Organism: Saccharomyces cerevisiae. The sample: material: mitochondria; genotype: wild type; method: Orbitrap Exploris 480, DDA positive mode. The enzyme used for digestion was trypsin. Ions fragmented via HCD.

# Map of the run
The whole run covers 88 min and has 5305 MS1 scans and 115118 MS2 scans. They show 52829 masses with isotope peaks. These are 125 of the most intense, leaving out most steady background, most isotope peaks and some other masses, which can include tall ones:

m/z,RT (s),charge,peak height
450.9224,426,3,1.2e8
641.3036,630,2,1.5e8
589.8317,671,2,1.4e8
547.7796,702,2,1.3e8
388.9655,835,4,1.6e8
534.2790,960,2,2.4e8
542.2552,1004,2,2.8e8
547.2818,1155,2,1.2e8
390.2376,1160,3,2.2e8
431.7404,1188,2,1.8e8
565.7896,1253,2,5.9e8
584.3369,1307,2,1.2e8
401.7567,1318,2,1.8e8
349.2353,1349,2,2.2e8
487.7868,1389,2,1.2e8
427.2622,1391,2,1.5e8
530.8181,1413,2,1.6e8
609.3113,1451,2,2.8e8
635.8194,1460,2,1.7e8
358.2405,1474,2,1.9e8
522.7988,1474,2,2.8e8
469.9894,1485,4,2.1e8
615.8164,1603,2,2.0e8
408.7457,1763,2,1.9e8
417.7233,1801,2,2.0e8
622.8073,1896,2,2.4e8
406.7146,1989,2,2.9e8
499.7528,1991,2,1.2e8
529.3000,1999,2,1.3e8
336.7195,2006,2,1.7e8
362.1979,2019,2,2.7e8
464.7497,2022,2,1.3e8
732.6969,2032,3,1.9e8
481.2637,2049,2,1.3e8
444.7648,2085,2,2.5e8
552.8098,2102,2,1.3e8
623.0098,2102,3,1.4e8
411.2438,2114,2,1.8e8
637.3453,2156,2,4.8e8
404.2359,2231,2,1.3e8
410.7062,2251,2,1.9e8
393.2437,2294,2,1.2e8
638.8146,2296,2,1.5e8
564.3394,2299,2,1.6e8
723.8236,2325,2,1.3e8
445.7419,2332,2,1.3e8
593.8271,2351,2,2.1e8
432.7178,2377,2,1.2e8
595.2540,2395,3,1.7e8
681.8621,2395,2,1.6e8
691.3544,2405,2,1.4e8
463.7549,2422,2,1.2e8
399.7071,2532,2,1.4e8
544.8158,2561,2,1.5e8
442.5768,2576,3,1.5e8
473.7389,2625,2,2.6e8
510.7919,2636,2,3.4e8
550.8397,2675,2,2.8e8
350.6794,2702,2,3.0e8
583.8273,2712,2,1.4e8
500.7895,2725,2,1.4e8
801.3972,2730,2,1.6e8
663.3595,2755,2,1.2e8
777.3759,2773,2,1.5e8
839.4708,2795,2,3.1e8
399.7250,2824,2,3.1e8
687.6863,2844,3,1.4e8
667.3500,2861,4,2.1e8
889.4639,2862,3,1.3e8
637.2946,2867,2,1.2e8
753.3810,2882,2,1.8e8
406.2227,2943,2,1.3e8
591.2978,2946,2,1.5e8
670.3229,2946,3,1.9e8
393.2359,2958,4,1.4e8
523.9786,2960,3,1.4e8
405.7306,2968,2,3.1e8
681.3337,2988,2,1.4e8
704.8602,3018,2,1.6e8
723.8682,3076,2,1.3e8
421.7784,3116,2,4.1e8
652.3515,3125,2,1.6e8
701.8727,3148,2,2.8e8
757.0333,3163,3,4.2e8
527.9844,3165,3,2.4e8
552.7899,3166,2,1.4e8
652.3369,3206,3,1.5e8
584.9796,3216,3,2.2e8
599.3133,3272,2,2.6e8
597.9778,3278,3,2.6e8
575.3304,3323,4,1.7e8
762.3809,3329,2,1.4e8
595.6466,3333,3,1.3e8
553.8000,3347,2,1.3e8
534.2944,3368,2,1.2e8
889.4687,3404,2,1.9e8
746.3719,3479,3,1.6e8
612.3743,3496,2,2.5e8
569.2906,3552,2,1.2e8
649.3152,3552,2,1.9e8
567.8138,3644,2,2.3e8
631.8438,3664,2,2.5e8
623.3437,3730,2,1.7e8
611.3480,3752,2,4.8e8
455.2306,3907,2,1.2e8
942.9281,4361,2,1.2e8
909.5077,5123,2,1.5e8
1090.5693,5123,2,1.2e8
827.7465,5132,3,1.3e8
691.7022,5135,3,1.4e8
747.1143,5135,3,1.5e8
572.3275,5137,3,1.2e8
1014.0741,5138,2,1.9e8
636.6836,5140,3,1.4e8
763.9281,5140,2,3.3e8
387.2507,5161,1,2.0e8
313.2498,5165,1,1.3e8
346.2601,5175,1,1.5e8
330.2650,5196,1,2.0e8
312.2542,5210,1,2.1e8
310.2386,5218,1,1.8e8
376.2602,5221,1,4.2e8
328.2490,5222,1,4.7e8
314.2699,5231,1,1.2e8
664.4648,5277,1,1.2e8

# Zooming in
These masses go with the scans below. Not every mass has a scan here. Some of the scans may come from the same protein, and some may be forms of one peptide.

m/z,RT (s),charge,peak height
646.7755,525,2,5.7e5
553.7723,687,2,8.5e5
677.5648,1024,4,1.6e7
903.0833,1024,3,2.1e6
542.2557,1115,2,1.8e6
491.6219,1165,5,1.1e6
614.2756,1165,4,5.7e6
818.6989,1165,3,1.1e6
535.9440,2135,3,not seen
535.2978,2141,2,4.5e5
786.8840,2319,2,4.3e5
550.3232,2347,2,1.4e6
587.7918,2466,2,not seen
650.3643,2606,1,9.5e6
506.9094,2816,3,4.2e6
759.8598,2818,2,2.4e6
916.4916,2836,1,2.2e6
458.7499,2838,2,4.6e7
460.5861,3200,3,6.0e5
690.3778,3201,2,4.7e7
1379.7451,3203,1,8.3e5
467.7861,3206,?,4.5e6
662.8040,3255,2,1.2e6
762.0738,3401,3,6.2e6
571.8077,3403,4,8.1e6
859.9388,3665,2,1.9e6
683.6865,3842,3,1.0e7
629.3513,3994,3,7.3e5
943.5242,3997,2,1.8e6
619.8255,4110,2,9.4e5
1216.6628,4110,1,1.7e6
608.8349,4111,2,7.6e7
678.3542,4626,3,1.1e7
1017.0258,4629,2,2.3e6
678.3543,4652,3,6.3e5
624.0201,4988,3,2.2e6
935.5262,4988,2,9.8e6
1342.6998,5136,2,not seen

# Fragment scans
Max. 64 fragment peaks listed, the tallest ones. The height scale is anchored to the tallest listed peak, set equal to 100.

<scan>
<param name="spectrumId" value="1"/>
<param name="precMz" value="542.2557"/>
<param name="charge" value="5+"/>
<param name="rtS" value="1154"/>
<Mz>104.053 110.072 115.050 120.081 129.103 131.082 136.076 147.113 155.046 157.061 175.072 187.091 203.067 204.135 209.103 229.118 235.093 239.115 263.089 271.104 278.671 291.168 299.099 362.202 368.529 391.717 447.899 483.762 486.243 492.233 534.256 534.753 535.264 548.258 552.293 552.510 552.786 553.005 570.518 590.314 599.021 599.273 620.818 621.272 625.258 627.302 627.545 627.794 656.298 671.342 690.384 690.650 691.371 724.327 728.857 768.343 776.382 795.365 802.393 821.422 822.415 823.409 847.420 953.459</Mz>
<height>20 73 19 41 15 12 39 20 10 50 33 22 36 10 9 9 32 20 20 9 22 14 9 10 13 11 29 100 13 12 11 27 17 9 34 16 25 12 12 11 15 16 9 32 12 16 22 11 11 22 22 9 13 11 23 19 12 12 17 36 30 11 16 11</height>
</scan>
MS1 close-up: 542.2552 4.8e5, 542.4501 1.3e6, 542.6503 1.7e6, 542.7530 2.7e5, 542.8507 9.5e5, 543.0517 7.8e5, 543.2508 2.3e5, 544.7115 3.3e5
Peak annotations: 110.072 is H immonium, 120.081 is F immonium, 136.076 is Y immonium, 175.072 is a2, 203.067 is b2, 278.671 is y4^2+, 368.529 is y9^3+, 391.717 is y6^2+, 447.899 is y11^3+, 483.762 is y8^2+, 552.293 is y9^2+, 620.818 is y10^2+, 621.272 is b6-H2O, 671.342 is y11^2+
Possible identities:
- SDLDAHSDTYFNTHHPSPEQRPR, 90%

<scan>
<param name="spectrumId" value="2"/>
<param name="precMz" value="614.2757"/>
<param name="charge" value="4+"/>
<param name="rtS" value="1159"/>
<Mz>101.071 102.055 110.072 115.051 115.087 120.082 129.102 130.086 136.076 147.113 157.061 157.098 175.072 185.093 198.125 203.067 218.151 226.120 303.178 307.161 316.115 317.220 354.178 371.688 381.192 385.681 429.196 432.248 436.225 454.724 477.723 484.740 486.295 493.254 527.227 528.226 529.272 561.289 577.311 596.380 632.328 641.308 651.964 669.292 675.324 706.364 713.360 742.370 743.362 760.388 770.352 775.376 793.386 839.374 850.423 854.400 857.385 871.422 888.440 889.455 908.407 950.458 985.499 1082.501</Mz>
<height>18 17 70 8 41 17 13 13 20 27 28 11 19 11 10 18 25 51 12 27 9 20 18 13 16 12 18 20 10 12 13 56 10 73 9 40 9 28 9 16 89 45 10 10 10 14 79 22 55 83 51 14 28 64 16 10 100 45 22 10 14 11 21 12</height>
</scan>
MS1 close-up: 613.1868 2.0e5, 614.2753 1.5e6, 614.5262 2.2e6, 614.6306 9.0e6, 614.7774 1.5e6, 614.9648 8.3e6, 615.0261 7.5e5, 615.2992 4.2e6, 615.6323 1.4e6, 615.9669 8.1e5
Peak annotations: 101.071 is Q immonium, 102.055 is E immonium, 110.072 is H immonium, 120.082 is F immonium, 136.076 is Y immonium, 175.072 is a2, 203.067 is b2, 303.178 is y2, 529.272 is y4, 675.324 is y11^2+, 713.360 is y6, 850.423 is y7, 908.407 is y15^2+
Possible identities:
- SDLDAHSDTYFNTHHPSPEQR, 90%

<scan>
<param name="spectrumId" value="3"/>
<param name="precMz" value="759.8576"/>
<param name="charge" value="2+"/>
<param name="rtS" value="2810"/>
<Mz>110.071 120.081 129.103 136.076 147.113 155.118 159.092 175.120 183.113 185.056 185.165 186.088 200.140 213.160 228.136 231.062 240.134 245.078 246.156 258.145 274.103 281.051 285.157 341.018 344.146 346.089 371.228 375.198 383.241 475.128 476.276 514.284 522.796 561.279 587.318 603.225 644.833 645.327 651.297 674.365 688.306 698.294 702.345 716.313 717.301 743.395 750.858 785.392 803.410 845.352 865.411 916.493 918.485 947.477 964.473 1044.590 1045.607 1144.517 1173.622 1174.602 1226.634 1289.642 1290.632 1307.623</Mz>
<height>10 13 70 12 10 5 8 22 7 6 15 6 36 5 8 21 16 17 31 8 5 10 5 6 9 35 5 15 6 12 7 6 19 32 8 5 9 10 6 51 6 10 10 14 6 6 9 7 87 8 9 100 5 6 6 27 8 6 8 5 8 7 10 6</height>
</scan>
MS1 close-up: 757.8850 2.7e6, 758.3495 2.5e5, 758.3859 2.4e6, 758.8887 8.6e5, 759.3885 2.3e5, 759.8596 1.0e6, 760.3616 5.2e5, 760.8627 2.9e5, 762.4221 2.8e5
Peak annotations: 159.092 is W immonium, 175.120 is y1, 231.062 is b2, 240.134 is internal-EK-H2O, 245.078 is internal-DE, 246.156 is y2, 258.145 is internal-EK, 346.089 is b3, 371.228 is internal-EKL, 375.198 is y3, 475.128 is b4, 514.284 is y8-NH3^2+, 522.796 is y8^2+, 561.279 is y4, 587.318 is y9^2+, 603.225 is b5, 644.833 is y10^2+, 674.365 is y5, 698.294 is b6-H2O, 702.345 is y11^2+, 716.313 is b6, 750.858 is parent-H2O^2+, 785.392 is y6-H2O, 803.410 is y6, 845.352 is b7, 916.493 is y7, 1044.590 is y8, 1144.517 is b9, 1173.622 is y9
Possible identities:
- DDDEKLELWEAR, 99%

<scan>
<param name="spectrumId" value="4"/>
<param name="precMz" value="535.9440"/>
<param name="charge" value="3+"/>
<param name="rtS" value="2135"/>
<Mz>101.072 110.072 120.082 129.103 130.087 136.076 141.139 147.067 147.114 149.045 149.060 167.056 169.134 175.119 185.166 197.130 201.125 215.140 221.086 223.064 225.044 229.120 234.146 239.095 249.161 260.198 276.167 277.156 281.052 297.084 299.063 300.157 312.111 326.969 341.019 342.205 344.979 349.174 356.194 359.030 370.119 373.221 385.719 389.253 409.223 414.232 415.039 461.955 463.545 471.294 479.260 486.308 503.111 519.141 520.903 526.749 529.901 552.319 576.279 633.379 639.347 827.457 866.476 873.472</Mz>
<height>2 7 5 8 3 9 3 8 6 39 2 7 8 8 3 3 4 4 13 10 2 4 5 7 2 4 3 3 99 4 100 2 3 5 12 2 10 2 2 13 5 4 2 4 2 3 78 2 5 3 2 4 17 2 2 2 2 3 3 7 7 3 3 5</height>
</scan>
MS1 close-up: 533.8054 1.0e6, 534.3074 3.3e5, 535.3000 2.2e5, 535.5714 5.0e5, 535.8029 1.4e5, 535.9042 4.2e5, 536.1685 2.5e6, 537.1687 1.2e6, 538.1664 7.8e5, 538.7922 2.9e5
Peak annotations: 110.072 is H immonium, 120.082 is F immonium, 175.119 is y1, 276.167 is y2, 356.194 is y3-NH3, 373.221 is y3, 385.719 is y6^2+, 414.232 is y7^2+, 486.308 is y4, 633.379 is y5, 827.457 is y7
Possible identities:
- FSGGTSLEGHFLPTR, 80%

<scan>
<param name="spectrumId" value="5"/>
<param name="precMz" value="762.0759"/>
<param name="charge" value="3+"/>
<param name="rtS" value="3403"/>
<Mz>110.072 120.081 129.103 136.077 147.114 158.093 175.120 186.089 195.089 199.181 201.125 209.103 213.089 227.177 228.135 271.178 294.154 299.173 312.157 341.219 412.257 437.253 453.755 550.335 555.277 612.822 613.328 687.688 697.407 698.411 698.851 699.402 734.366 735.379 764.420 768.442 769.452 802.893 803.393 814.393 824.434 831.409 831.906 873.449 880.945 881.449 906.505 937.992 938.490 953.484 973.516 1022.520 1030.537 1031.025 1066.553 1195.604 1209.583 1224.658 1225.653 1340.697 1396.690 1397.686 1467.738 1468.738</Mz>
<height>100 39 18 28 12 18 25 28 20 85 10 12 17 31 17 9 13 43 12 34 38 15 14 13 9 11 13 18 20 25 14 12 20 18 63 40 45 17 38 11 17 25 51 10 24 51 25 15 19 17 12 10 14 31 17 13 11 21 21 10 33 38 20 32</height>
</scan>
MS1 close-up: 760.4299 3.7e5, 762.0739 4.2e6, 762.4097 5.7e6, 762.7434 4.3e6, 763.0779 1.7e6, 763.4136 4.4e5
Peak annotations: 110.072 is H immonium, 120.081 is F immonium, 136.077 is Y immonium, 158.093 is y1-NH3, 175.120 is y1, 199.181 is a2, 227.177 is b2, 299.173 is internal-INA, 341.219 is b3, 412.257 is b4, 437.253 is y3, 550.335 is y4, 697.407 is y5, 768.442 is y6
Possible identities:
- LINAIVGHAGDGNFHAFIVYR, 90%

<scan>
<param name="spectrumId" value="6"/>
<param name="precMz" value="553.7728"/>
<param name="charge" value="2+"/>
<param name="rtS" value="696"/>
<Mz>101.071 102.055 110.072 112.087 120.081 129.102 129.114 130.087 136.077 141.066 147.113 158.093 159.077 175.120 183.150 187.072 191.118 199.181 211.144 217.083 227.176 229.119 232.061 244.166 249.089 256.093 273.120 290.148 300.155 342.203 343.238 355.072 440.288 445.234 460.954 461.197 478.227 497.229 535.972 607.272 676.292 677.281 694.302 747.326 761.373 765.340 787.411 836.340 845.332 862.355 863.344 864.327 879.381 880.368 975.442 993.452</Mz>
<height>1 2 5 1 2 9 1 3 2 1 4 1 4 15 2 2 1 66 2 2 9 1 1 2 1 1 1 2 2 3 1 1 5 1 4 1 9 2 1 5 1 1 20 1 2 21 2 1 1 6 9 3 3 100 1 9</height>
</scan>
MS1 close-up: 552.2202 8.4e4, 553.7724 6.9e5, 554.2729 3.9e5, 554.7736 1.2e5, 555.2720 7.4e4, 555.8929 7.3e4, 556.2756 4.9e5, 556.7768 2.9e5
Peak annotations: 102.055 is E immonium, 112.087 is R-NH3 immonium, 129.114 is R immonium, 141.066 is internal-AS-H2O, 158.093 is y1-NH3, 159.077 is internal-AS, 175.120 is y1, 187.072 is internal-N[+0.9840]A, 199.181 is a2, 217.083 is internal-SE, 227.176 is b2, 229.119 is internal-IN[+0.9840], 273.120 is y2-NH3, 290.148 is y2, 300.155 is internal-IN[+0.9840]A, 342.203 is b3, 461.197 is y4-NH3, 478.227 is y4, 497.229 is y9^2+, 607.272 is y5, 676.292 is y6-H2O, 677.281 is y6-NH3, 694.302 is y6, 747.326 is y7-H2O, 765.340 is y7, 862.355 is y8-H2O, 863.344 is y8-NH3, 880.368 is y8, 975.442 is y9-H2O, 993.452 is y9
Possible identities:
- LIN[+0.9840]ASESTDR, 99%

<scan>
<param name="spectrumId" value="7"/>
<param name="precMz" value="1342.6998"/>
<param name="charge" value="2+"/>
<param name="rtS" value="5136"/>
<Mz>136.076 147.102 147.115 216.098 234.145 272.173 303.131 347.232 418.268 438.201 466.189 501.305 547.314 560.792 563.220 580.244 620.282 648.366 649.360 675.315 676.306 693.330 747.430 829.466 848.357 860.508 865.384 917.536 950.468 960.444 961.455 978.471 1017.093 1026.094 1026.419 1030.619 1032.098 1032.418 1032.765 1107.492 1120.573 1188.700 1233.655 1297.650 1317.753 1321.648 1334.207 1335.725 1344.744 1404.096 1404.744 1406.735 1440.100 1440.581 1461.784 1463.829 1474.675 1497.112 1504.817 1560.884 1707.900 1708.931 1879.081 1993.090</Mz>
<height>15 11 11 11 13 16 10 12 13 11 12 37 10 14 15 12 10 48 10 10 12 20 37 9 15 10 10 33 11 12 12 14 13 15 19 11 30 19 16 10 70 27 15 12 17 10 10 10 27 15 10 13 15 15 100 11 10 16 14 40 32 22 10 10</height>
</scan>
Peak annotations: 136.076 is Y immonium, 147.115 is y1, 216.098 is internal-SAG, 303.131 is b4, 347.232 is y3, 418.268 is y4, 438.201 is a5, 466.189 is b5, 547.314 is y5, 563.220 is b6-NH3, 580.244 is b6, 648.366 is y6, 675.315 is b7-H2O, 676.306 is b7-NH3, 693.330 is b7, 747.430 is y7, 860.508 is y8, 917.536 is y9, 960.444 is b10-NH3, 961.455 is b10-NH3 isotope, 1030.619 is y10, 1107.492 is b11-NH3, 1188.700 is y12, 1317.753 is y13, 1334.207 is parent-NH3^2+, 1404.744 is y14, 1461.784 is y15, 1560.884 is y16, 1707.900 is y17
Possible identities:
- SSAGYNLNGLFVGSEGTLGIVTEATVK, 99%

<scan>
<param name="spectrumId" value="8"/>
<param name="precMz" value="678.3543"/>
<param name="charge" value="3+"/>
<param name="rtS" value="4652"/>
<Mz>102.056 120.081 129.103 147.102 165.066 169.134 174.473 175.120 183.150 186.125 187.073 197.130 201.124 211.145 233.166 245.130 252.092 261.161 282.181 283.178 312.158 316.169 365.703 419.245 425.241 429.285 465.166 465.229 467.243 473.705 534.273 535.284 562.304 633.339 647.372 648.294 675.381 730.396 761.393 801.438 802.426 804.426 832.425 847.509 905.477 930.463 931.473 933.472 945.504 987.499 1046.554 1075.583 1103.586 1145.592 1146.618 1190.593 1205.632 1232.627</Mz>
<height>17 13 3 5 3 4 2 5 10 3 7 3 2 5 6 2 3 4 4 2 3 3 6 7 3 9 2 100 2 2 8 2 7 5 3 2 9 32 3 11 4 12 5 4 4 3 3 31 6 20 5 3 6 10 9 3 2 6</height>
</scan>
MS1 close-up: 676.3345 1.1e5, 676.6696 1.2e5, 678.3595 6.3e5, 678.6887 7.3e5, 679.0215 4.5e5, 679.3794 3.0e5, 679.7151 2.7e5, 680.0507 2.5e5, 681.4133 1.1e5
Peak annotations: 102.056 is E immonium, 175.120 is y1, 312.158 is internal-PVD, 365.703 is y6^2+, 419.245 is y3, 425.241 is internal-PVDL, 467.243 is b7^2+, 534.273 is y4, 562.304 is b4, 633.339 is y5, 675.381 is b5, 730.396 is y6, 801.438 is y7, 804.426 is b6, 905.477 is a7, 930.463 is y8, 931.473 is y8 isotope, 933.472 is b7, 987.499 is y9, 1046.554 is b8, 1075.583 is a9, 1103.586 is b9, 1232.627 is b10
Possible identities:
- REYLLEELGEAPVDLMR, 99%

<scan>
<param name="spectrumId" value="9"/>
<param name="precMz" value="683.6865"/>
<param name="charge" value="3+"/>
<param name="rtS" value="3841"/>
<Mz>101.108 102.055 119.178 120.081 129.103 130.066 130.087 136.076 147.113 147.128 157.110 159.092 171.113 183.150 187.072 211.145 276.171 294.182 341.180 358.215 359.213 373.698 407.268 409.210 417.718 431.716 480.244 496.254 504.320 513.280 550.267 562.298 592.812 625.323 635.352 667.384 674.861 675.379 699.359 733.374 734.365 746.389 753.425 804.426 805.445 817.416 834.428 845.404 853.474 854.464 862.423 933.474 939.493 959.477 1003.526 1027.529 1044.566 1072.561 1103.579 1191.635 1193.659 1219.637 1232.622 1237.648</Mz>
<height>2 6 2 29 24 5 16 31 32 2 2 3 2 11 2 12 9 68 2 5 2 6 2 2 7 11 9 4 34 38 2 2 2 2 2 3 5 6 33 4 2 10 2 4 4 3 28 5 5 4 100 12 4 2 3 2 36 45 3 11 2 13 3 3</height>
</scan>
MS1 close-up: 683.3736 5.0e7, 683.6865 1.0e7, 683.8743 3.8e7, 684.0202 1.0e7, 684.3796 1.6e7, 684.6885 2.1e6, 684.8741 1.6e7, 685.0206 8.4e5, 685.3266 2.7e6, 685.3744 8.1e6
Relative to scan 8, this peptide measures about 16.00 Da heavier. Recurring here: that scan's b4, b5, b6, b7, b9 and b10. Moved by the same mass, divided by the ion's charge: scan 8's y4 to 550.267, y6 to 746.389, y6^2+ to 373.698, y7 to 817.416.
Peak annotations: 102.055 is E immonium, 136.076 is Y immonium, 157.110 is y1-H2O, 373.698 is y6^2+, 409.210 is y7^2+, 550.267 is y4, 562.298 is b4, 675.379 is b5, 746.389 is y6, 753.425 is y7-CH4SO, 804.426 is b6, 817.416 is y7, 933.474 is b7, 939.493 is y9-CH4SO, 1103.579 is b9, 1232.622 is b10
Possible identities:
- REYLLEELGEAPVDLM[+15.9949]R, 90%

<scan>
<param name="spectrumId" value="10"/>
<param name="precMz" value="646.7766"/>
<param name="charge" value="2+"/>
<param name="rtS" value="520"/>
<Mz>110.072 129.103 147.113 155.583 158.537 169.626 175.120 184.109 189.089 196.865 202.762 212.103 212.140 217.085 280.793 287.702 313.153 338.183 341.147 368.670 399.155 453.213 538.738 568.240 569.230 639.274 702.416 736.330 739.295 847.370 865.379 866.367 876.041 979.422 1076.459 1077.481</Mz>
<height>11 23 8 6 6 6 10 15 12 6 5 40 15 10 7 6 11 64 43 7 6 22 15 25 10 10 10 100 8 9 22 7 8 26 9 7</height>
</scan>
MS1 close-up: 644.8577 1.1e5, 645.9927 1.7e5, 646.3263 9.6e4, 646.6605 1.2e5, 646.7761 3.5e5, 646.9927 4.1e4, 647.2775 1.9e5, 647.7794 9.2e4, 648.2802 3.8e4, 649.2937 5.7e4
Peak annotations: 175.120 is y1, 184.109 is internal-PN-CO, 189.089 is a2, 212.103 is internal-PN, 217.085 is b2, 338.183 is y2, 341.147 is internal-PNE, 368.670 is y6^2+, 399.155 is internal-PAN[+0.9840]D, 453.213 is y3, 538.738 is y9^2+, 568.240 is y4, 639.274 is y5, 736.330 is y6, 847.370 is y7-H2O, 865.379 is y7, 979.422 is y8, 1076.459 is y9
Possible identities:
- TDPNEPAN[+0.9840]DYR, 99%

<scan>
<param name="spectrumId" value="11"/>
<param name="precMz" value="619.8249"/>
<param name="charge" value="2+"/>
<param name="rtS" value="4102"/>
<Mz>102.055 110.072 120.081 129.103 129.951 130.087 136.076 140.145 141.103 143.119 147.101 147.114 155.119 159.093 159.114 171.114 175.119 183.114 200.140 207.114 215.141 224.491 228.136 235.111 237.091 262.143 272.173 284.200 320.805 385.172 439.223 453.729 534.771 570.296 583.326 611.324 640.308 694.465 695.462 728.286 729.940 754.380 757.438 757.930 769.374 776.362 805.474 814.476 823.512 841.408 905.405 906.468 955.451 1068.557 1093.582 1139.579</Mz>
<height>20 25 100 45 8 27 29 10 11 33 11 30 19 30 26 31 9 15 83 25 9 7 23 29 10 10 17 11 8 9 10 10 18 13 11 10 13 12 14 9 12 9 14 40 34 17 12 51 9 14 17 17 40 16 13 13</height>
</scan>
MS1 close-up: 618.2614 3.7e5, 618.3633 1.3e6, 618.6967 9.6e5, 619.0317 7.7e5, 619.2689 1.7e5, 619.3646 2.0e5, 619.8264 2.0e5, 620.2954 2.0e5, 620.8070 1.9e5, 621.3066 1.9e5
Peak annotations: 129.103 is y1-H2O, 130.087 is y1-NH3, 143.119 is a2, 147.114 is y1, 159.093 is W immonium, 171.114 is b2, 262.143 is y2, 284.200 is b3, 534.771 is y9^2+, 570.296 is y10^2+, 611.324 is parent-NH3^2+, 769.374 is y7, 906.468 is b8, 955.451 is y8, 1068.557 is y9, 1139.579 is y10
Possible identities:
- VALWSVLDADK with a sodium ion in place of a proton (+21.982 Da); the site is not settled, 90%

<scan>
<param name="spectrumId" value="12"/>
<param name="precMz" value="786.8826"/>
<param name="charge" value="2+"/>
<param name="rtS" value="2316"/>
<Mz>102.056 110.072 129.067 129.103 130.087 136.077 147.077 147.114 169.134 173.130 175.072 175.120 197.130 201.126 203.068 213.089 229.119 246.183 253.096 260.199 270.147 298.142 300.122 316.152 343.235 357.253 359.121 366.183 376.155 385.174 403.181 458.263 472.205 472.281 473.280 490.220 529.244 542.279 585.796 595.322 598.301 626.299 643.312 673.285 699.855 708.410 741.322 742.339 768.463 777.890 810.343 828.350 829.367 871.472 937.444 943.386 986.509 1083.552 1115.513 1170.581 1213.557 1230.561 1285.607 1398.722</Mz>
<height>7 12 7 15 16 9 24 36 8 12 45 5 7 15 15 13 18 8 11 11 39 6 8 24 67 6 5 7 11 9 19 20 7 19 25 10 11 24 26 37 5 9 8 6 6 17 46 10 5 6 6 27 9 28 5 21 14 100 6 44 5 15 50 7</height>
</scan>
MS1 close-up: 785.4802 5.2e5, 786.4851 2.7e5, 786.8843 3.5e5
Peak annotations: 110.072 is H immonium, 129.103 is y1-H2O, 130.087 is y1-NH3, 136.077 is Y immonium, 147.077 is a2, 147.114 is y1, 169.134 is internal-PV-CO, 173.130 is internal-SL-CO, 175.072 is b2, 197.130 is internal-PV, 201.126 is internal-SL, 203.068 is internal-DS, 213.089 is internal-PD, 229.119 is internal-LD, 246.183 is y2, 253.096 is internal-HD, 270.147 is b3-H2O, 298.142 is internal-SLD-H2O, 300.122 is internal-DSP, 316.152 is internal-SLD, 343.235 is y3, 376.155 is internal-PDY, 385.174 is b4-H2O, 403.181 is b4, 458.263 is y4, 472.205 is b5-H2O, 490.220 is b5, 529.244 is internal-DYLH, 542.279 is y9^2+, 585.796 is y10^2+, 595.322 is y5, 626.299 is internal-PDYLH, 643.312 is y11^2+, 699.855 is y12^2+, 708.410 is y6, 741.322 is internal-PDYLHD, 871.472 is y7, 986.509 is y8, 1083.552 is y9, 1115.513 is b10, 1170.581 is y10, 1285.607 is y11
Possible identities:
- SSLDSPDYLHDPVK, 99%

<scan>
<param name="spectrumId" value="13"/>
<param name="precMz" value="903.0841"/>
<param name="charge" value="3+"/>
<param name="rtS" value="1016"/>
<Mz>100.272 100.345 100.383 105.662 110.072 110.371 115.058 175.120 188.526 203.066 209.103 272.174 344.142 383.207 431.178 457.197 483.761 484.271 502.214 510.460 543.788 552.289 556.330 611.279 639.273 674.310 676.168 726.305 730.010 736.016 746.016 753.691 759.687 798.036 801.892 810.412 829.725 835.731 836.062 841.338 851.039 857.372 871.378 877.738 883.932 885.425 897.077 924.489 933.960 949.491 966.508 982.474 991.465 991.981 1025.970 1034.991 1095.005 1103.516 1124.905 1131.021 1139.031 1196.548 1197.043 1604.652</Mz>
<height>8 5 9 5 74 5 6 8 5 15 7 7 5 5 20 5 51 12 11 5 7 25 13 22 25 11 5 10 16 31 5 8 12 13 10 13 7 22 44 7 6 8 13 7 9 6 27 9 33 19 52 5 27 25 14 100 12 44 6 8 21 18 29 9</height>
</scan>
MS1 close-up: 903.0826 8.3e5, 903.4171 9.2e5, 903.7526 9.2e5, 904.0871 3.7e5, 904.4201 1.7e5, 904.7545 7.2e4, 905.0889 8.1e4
Same neutral mass as scan 1, in a different charge state, but 2 min earlier. The peaks in common include that scan's b2, y8^2+ and y9^2+.
Peak annotations: 110.072 is H immonium, 175.120 is y1, 203.066 is b2, 209.103 is internal-AH, 272.174 is y2, 383.207 is y6-NH3^2+, 431.178 is b4, 483.761 is y8^2+, 502.214 is b5, 552.289 is y9^2+, 556.330 is y4, 611.279 is a6, 639.273 is b6, 726.305 is b7, 798.036 is y20^3+, 801.892 is y13^2+, 835.731 is y21^3+, 836.062 is y21^3+ isotope, 841.338 is b8, 871.378 is b15^2+, 897.077 is parent-H2O^3+, 933.960 is y15^2+, 949.491 is y8-NH3, 966.508 is y8, 982.474 is y16-H2O^2+, 991.465 is y16^2+, 1025.970 is y17-H2O^2+, 1034.991 is y17^2+, 1095.005 is y18-NH3^2+, 1103.516 is y18^2+, 1139.031 is y19^2+, 1196.548 is y20^2+, 1197.043 is y20^2+ isotope, 1604.652 is b14
Possible identities:
- SDLDAHSDTYFNTHHPSPEQRPR, 99%

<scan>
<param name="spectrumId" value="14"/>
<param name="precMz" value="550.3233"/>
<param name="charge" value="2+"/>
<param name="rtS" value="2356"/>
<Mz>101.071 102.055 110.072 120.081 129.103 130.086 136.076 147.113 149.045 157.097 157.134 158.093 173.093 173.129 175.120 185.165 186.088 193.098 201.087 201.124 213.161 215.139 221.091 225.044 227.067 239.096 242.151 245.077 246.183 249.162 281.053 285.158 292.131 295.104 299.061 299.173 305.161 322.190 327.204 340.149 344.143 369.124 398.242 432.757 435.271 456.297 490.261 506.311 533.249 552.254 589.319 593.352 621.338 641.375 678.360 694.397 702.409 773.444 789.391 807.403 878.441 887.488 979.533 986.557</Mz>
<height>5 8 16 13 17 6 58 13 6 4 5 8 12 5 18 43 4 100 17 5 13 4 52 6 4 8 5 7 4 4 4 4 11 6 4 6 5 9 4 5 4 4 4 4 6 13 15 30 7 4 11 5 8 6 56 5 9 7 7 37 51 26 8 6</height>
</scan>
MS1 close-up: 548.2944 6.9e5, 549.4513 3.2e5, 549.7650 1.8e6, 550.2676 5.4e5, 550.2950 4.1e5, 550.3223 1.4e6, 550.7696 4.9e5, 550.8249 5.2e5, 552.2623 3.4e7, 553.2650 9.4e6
Peak annotations: 102.055 is E immonium, 129.103 is y1-H2O, 130.086 is y1-NH3, 147.113 is y1, 185.165 is a2, 213.161 is b2, 246.183 is y2, 327.204 is b3, 398.242 is b4, 589.319 is y5, 702.409 is y6, 773.444 is y7, 887.488 is y8, 986.557 is y9
Possible identities:
- IVNALVDEVK, 98%

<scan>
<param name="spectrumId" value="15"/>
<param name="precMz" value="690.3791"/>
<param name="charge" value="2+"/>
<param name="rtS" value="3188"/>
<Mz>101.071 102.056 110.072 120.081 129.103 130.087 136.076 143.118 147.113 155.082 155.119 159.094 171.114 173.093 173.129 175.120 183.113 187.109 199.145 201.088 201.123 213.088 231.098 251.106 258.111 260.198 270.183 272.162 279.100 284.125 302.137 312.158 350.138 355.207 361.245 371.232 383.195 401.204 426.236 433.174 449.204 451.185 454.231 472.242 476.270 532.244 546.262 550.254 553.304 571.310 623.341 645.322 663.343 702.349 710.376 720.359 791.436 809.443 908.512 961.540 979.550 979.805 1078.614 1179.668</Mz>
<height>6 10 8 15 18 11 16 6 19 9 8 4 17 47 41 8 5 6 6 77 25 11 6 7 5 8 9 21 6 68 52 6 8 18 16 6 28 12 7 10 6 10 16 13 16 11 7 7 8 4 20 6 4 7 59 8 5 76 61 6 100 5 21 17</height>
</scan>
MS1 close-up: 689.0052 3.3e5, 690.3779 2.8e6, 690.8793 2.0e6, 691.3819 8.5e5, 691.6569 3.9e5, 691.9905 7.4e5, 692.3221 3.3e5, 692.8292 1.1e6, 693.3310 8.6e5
Peak annotations: 102.056 is E immonium, 120.081 is F immonium, 129.103 is y1-H2O, 130.087 is y1-NH3, 143.118 is internal-VA-CO, 147.113 is y1, 171.114 is internal-VA, 173.093 is a2, 173.129 is internal-TV-CO, 183.113 is internal-TV-H2O, 187.109 is internal-VS, 199.145 is internal-VV, 201.088 is b2, 201.123 is internal-TV, 213.088 is internal-ET-H2O, 231.098 is internal-ET, 260.198 is y2, 270.183 is internal-VAV, 272.162 is internal-TVA, 284.125 is b3-H2O, 302.137 is b3, 350.138 is internal-SFD, 361.245 is y3, 371.232 is internal-TVAV, 383.195 is b4-H2O, 401.204 is b4, 449.204 is internal-VSFD, 451.185 is internal-SFDT, 454.231 is b5-H2O, 472.242 is b5, 476.270 is y4, 553.304 is b6-H2O, 571.310 is b6, 623.341 is y5, 710.376 is y6, 791.436 is y7-H2O, 809.443 is y7, 908.512 is y8, 961.540 is y9-H2O, 979.550 is y9, 1078.614 is y10, 1179.668 is y11
Possible identities:
- AETVAVVSFDTIK, 99%

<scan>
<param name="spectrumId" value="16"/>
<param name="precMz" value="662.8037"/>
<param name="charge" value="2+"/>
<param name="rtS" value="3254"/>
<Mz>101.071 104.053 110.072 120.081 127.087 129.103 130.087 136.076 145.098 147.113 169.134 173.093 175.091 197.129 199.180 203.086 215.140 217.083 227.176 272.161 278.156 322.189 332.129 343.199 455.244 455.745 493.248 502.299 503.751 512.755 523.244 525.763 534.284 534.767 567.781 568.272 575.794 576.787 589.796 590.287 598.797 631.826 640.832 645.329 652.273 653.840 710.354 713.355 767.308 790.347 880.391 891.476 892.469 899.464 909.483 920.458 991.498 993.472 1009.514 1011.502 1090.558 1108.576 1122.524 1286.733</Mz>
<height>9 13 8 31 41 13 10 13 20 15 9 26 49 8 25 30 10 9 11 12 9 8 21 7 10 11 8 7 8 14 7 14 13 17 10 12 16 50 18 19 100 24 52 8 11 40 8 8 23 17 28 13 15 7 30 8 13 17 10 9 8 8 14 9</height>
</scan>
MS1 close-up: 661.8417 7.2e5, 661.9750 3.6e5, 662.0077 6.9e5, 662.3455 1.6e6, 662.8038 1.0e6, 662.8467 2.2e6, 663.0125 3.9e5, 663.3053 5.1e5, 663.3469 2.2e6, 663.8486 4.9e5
Peak annotations: 104.053 is M immonium, 129.103 is y1-H2O, 130.087 is y1-NH3, 147.113 is y1, 175.091 is a2, 203.086 is b2, 278.156 is y2, 332.129 is b3, 523.244 is y4, 652.273 is y5, 767.308 is y6, 880.391 is y7, 993.472 is y8, 1122.524 is y9
Possible identities:
- AMELLDENMMK, 99%

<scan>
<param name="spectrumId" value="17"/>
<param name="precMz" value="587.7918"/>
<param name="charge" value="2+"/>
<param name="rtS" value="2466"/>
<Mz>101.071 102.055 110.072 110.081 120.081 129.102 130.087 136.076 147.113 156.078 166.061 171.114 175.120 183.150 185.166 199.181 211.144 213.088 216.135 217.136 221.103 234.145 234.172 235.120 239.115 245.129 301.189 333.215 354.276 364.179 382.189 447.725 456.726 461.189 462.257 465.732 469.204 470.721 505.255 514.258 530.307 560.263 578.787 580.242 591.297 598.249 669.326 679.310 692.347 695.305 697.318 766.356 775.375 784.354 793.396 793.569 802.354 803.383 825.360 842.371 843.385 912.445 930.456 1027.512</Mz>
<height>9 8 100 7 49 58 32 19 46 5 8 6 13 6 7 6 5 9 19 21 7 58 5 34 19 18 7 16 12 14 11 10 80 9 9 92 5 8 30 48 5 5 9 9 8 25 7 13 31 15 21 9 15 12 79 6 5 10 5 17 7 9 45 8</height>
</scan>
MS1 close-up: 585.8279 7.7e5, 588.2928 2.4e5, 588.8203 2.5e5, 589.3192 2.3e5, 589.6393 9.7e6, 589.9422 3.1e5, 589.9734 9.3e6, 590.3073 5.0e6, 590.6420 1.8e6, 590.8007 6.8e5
Peak annotations: 102.055 is E immonium, 110.072 is H immonium, 120.081 is F immonium, 129.102 is y1-H2O, 130.087 is y1-NH3, 147.113 is y1, 216.135 is y2-H2O, 217.136 is a2, 221.103 is internal-HT-H2O, 234.145 is y2, 235.120 is internal-PH, 239.115 is internal-HT, 245.129 is b2, 333.215 is y3, 364.179 is b3-H2O, 382.189 is b3, 456.726 is y8-H2O^2+, 461.189 is internal-TTEE, 462.257 is y4, 465.732 is y8^2+, 469.204 is internal-HTTE, 505.255 is y9-H2O^2+, 514.258 is y9^2+, 578.787 is parent-H2O^2+, 591.297 is y5, 692.347 is y6, 695.305 is internal-PHTTEE, 793.396 is y7, 842.371 is b7, 912.445 is y8-H2O, 930.456 is y8, 1027.512 is y9
Possible identities:
- FPHTTEEVSK, 99%

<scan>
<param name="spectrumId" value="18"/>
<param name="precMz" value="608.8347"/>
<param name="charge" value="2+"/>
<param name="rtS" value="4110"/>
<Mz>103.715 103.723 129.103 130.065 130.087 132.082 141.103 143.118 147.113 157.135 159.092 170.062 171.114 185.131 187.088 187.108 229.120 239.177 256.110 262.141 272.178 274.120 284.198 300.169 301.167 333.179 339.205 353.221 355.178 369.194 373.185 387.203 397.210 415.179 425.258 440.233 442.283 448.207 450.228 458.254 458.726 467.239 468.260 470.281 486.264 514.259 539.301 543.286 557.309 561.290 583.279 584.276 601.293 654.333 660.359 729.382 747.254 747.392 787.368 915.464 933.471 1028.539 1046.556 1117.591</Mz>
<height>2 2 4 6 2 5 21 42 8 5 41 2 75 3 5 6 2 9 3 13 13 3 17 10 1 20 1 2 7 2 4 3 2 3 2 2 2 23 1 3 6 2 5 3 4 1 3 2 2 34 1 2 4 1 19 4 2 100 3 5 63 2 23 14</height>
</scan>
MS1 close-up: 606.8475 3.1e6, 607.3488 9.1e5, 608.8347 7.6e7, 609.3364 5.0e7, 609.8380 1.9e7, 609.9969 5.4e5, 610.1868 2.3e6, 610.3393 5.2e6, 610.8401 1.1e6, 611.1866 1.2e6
Compared with scan 11, the neutral mass is about 21.98 Da lighter. The peaks in common include that scan's b2, b3, y1 and y2. Shifted by that mass: that scan's y7 to 747.392, y8 to 933.471, y9 to 1046.556, y10 to 1117.591.
Peak annotations: 129.103 is y1-H2O, 130.087 is y1-NH3, 143.118 is a2, 147.113 is y1, 157.135 is internal-AL-CO, 159.092 is W immonium, 171.114 is b2, 185.131 is internal-AL, 187.108 is internal-SV, 229.120 is internal-LD, 256.110 is internal-WS-H2O, 262.141 is y2, 274.120 is internal-WS, 284.198 is b3, 333.179 is y3, 369.194 is internal-LWS-H2O, 387.203 is internal-LWS, 442.283 is a4, 448.207 is y4, 458.726 is y8-NH3^2+, 467.239 is y8^2+, 470.281 is b4, 539.301 is b5-H2O, 557.309 is b5, 561.290 is y5, 660.359 is y6, 729.382 is y7-H2O, 747.392 is y7, 915.464 is y8-H2O, 933.471 is y8, 1028.539 is y9-H2O, 1046.556 is y9, 1117.591 is y10
Possible identities:
- VALWSVLDADK, 99%

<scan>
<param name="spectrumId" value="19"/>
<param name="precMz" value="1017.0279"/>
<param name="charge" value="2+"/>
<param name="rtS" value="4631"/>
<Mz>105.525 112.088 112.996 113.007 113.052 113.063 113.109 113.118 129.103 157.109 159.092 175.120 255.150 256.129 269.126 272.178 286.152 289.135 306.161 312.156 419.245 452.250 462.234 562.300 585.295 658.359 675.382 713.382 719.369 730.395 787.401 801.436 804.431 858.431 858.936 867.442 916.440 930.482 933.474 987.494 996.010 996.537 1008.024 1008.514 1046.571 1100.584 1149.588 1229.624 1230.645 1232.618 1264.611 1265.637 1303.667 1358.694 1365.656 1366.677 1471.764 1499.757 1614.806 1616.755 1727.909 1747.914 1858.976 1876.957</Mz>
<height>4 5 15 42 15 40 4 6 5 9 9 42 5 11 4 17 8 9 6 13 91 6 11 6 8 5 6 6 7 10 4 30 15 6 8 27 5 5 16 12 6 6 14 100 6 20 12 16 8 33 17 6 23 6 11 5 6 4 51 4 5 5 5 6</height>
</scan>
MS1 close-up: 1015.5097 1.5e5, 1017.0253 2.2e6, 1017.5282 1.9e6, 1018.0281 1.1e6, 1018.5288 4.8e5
The same neutral mass as scan 8, in a different charge state and at about the same time. Shared peaks include that scan's b8, b10, y1, y3, y6, y7, y8 and y9.
Peak annotations: 112.088 is R-NH3 immonium, 157.109 is y1-H2O, 175.120 is y1, 269.126 is b2-NH3, 286.152 is b2, 289.135 is y2-NH3, 306.161 is y2, 312.156 is internal-PVD, 419.245 is y3, 562.300 is b4, 658.359 is b5-NH3, 675.382 is b5, 713.382 is y6-NH3, 730.395 is y6, 787.401 is b6-NH3, 801.436 is y7, 804.431 is b6, 916.440 is b7-NH3, 930.482 is y8, 933.474 is b7, 987.494 is y9, 1008.024 is parent-H2O^2+, 1008.514 is parent-NH3^2+, 1046.571 is b8, 1100.584 is y10, 1229.624 is y11, 1232.618 is b10, 1303.667 is b11, 1358.694 is y12, 1471.764 is y13, 1499.757 is b13, 1614.806 is b14, 1727.909 is b15, 1747.914 is y15, 1876.957 is y16
Possible identities:
- REYLLEELGEAPVDLMR, 99%

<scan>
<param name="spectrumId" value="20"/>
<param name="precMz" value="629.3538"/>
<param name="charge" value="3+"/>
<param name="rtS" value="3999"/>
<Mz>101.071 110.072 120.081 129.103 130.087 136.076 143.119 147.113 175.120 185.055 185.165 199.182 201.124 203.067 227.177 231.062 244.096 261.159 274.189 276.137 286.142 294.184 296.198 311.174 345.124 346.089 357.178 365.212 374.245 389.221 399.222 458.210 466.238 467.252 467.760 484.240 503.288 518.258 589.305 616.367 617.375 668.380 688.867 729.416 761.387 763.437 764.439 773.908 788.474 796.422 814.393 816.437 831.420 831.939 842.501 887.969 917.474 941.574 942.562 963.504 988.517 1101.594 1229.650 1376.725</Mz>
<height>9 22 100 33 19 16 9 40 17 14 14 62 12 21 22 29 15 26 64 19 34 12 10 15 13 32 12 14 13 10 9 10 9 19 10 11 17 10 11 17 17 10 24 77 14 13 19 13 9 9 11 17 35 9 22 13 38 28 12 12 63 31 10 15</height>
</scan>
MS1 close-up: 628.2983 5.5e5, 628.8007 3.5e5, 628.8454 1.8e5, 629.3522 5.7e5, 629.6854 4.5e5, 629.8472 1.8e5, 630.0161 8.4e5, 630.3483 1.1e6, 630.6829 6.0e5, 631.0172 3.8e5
Peak annotations: 129.103 is y1-H2O, 130.087 is y1-NH3, 147.113 is y1, 244.096 is b2, 357.178 is b3, 365.212 is y7^2+, 729.416 is y7, 842.501 is y8, 941.574 is y9
Possible identities:
- ENIINM[+15.9949]TIVLPDGTIVK, 90%
Looks chimeric with: DDDFFIELNK/2 at m/z 628.30, with 231.062 is b2, 261.159 is y2, 346.089 is b3, 503.288 is y4, 616.367 is y5, 763.437 is y6

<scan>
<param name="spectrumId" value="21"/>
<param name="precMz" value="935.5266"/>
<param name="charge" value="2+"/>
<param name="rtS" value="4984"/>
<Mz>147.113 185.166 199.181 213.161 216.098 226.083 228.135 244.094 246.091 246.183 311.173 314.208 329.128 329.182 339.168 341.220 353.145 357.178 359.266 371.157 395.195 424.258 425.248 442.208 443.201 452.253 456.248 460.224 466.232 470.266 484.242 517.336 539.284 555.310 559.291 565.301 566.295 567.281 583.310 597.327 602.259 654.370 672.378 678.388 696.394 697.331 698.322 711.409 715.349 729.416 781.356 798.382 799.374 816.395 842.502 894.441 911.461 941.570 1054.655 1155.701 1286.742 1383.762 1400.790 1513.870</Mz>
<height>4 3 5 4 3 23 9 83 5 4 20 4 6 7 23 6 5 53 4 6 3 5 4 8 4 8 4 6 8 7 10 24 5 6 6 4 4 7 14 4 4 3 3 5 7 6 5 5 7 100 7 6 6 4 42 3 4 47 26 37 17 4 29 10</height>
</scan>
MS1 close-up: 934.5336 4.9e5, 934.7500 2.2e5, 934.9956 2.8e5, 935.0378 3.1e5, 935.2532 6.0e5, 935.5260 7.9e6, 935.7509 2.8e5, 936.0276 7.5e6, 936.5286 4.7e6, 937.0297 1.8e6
Against scan 20, this peptide measures about 16.00 Da lighter. The peaks in common include scan 20's b2, b3, y1, y7, y8 and y9.
Peak annotations: 147.113 is y1, 185.166 is internal-IV-CO, 213.161 is internal-IV, 216.098 is a2, 226.083 is b2-H2O, 228.135 is internal-NI, 244.094 is b2, 246.091 is internal-NM, 246.183 is y2, 314.208 is internal-TIV, 329.182 is a3, 339.168 is b3-H2O, 341.220 is internal-NII, 357.178 is b3, 359.266 is y3, 371.157 is internal-PDGT, 452.253 is b4-H2O, 460.224 is internal-INMT, 470.266 is b4, 484.242 is internal-PDGTI, 517.336 is y5, 566.295 is b5-H2O, 567.281 is b5-NH3, 583.310 is internal-PDGTIV, 697.331 is b6-H2O, 698.322 is b6-NH3, 711.409 is y7-H2O, 715.349 is b6, 729.416 is y7, 798.382 is b7-H2O, 799.374 is b7-NH3, 816.395 is b7, 842.502 is y8, 911.461 is b8-H2O, 941.570 is y9, 1054.655 is y10, 1155.701 is y11, 1286.742 is y12, 1383.762 is y13-NH3, 1400.790 is y13, 1513.870 is y14
Possible identities:
- ENIINMTIVLPDGTIVK, 99%

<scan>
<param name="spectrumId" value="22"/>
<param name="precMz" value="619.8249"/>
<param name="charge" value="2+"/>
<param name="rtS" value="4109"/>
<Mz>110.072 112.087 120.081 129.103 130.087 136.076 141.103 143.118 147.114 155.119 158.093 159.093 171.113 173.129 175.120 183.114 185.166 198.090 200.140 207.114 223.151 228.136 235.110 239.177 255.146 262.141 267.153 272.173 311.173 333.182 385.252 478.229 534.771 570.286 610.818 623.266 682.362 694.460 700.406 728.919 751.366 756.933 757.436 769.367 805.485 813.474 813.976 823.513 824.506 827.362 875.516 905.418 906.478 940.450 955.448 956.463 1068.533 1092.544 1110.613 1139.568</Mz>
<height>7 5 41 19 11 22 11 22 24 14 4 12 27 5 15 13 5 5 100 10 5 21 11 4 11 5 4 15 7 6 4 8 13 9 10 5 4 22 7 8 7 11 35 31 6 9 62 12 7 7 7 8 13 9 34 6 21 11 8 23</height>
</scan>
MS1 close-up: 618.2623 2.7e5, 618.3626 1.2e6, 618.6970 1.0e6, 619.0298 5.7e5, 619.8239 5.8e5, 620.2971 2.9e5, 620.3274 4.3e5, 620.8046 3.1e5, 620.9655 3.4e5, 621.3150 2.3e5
Same precursor as scan 11 and at about the same time. Recurring here: that scan's y1, y2, y7, y8, y9, y9^2+, y10 and y10^2+.
Peak annotations: 129.103 is y1-H2O, 130.087 is y1-NH3, 143.118 is a2, 147.114 is y1, 159.093 is W immonium, 171.113 is b2, 262.141 is y2, 333.182 is y3, 478.229 is y8^2+, 534.771 is y9^2+, 570.286 is y10^2+, 610.818 is parent-H2O^2+, 751.366 is y7-H2O, 769.367 is y7, 906.478 is b8, 955.448 is y8, 1068.533 is y9, 1092.544 is b10, 1139.568 is y10
Possible identities:
- VALWSVLDADK, carrying a sodium ion in place of a proton (+21.982 Da) at an undetermined site, 90%

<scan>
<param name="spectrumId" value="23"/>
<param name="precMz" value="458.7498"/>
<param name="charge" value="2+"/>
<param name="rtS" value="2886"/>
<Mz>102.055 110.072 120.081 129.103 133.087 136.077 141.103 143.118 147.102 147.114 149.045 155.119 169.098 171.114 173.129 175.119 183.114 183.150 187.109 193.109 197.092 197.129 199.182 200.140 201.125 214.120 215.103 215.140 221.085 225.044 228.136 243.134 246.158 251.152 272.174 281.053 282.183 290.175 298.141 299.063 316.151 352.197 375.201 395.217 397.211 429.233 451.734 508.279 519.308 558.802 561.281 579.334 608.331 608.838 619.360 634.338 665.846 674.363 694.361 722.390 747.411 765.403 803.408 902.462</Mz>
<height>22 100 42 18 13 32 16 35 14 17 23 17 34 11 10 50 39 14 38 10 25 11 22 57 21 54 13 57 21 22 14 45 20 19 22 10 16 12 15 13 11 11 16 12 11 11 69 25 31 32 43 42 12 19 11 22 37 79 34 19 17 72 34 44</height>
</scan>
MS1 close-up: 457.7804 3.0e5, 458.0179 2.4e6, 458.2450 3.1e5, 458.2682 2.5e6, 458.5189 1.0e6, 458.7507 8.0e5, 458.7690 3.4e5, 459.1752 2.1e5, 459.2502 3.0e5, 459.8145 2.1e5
Compared with scan 3, the neutral mass is about 602.22 Da lighter. The peaks in common include scan 3's y1, y2, y3, y4, y5 and y6. Shifted by that mass: that scan's b7 to 243.134 (b2 here).
Peak annotations: 102.055 is E immonium, 175.119 is y1, 215.140 is a2, 243.134 is b2, 246.158 is y2, 375.201 is y3, 561.281 is y4, 674.363 is y5, 803.408 is y6
Possible identities:
- LELWEAR, 99%

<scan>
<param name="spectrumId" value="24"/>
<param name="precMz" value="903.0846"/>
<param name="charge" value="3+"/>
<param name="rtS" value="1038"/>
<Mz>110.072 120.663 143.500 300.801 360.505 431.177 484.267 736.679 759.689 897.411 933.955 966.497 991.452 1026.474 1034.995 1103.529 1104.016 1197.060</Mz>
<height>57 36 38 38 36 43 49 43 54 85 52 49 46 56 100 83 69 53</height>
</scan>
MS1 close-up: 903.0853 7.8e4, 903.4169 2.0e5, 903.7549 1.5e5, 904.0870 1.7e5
Same precursor as scan 13 and at about the same time. Recurring here: scan 13's b4, y8, y15^2+, y16^2+, y17^2+ and y18^2+.
Peak annotations: 110.072 is H immonium, 431.177 is b4, 897.411 is parent-NH3^3+, 933.955 is y15^2+, 966.497 is y8, 991.452 is y16^2+, 1026.474 is y17-NH3^2+, 1034.995 is y17^2+, 1103.529 is y18^2+
Possible identities:
- SDLDAHSDTYFNTHHPSPEQRPR, 90%

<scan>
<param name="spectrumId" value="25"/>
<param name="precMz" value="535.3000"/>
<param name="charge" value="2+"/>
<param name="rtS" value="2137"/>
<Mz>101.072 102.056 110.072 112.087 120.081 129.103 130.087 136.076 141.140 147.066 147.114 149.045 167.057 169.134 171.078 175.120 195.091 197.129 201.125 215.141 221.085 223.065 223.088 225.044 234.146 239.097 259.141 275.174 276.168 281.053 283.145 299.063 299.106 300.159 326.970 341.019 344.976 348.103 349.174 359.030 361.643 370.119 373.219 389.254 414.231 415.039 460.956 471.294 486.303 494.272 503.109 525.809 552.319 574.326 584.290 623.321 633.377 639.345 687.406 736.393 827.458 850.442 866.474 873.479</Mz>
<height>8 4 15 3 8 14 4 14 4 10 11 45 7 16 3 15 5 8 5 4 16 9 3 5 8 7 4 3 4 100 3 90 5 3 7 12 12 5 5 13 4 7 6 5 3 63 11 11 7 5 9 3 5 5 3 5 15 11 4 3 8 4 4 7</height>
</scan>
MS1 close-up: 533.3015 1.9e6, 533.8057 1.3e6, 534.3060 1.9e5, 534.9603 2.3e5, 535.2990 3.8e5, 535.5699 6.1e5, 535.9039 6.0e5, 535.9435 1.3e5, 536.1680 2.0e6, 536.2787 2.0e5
Peak annotations: 102.056 is E immonium, 110.072 is H immonium, 112.087 is R-NH3 immonium, 120.081 is F immonium, 175.120 is y1, 215.141 is a2, 259.141 is y2-NH3, 276.168 is y2, 300.159 is b3, 373.219 is y3, 414.231 is y7^2+, 486.303 is y4, 584.290 is b5, 633.377 is y5, 827.458 is y7
Possible identities:
- LEGHFLPTR, 85%

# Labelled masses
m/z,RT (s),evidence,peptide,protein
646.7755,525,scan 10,TDPNEPAN[+0.9840]DYR,DLD1
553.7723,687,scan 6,LIN[+0.9840]ASESTDR,DLD1
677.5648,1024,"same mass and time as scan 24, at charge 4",SDLDAHSDTYFNTHHPSPEQRPR,DLD1
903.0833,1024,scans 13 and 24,SDLDAHSDTYFNTHHPSPEQRPR,DLD1
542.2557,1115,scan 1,SDLDAHSDTYFNTHHPSPEQRPR,DLD1
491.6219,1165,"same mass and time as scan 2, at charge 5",SDLDAHSDTYFNTHHPSPEQR,DLD1
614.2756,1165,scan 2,SDLDAHSDTYFNTHHPSPEQR,DLD1
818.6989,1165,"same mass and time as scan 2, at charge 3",SDLDAHSDTYFNTHHPSPEQR,DLD1
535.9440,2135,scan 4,FSGGTSLEGHFLPTR (uncertain),"DLD1, if the peptide is right"
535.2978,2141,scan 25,LEGHFLPTR,DLD1
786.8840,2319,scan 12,SSLDSPDYLHDPVK,DLD1
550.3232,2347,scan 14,IVNALVDEVK,DLD1
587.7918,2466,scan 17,FPHTTEEVSK,DLD1
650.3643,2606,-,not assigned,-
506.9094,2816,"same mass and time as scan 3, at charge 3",DDDEKLELWEAR,DLD1
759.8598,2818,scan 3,DDDEKLELWEAR,DLD1
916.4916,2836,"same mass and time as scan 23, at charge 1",LELWEAR,DLD1
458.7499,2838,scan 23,LELWEAR,DLD1
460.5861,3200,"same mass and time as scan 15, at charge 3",AETVAVVSFDTIK,DLD1
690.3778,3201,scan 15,AETVAVVSFDTIK,DLD1
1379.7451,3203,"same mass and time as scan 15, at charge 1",AETVAVVSFDTIK,DLD1
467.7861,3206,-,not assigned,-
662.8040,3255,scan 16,AMELLDENMMK,DLD1
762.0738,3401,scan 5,LINAIVGHAGDGNFHAFIVYR,DLD1
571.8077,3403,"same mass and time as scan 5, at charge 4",LINAIVGHAGDGNFHAFIVYR,DLD1
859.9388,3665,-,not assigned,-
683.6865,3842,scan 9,REYLLEELGEAPVDLM[+15.9949]R,DLD1
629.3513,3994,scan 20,ENIINM[+15.9949]TIVLPDGTIVK,DLD1
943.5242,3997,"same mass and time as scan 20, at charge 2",ENIINM[+15.9949]TIVLPDGTIVK,DLD1
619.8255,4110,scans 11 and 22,VALWSVLDADK + a sodium ion in place of a proton (+21.982 Da) (site open),DLD1
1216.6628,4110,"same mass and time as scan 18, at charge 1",VALWSVLDADK,DLD1
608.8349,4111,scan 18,VALWSVLDADK,DLD1
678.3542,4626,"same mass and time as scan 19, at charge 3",REYLLEELGEAPVDLMR,DLD1
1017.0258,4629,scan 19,REYLLEELGEAPVDLMR,DLD1
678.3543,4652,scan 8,REYLLEELGEAPVDLMR,DLD1
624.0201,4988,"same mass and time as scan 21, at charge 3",ENIINMTIVLPDGTIVK,DLD1
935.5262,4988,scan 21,ENIINMTIVLPDGTIVK,DLD1
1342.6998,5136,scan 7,SSAGYNLNGLFVGSEGTLGIVTEATVK,DLD1

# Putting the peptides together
- Scans 1, 2, 3, 5, 6, 7, 8, 9, 10, 11, 12, 13, 14, 15, 16, 17, 18, 19, 20, 21, 22, 23, 24 and 25: 17 peptides of D-lactate dehydrogenase [cytochrome] 1, mitochondrial (DLD1, P32891). These scans cover residues 93-106, 130-152, 156-165, 186-194, 273-289, 297-323, 330-342, 360-380, 400-409, 425-436, 438-448, 484-504, 541-557 and 577-587 of its 587 residues. Scan 4 may belong here too.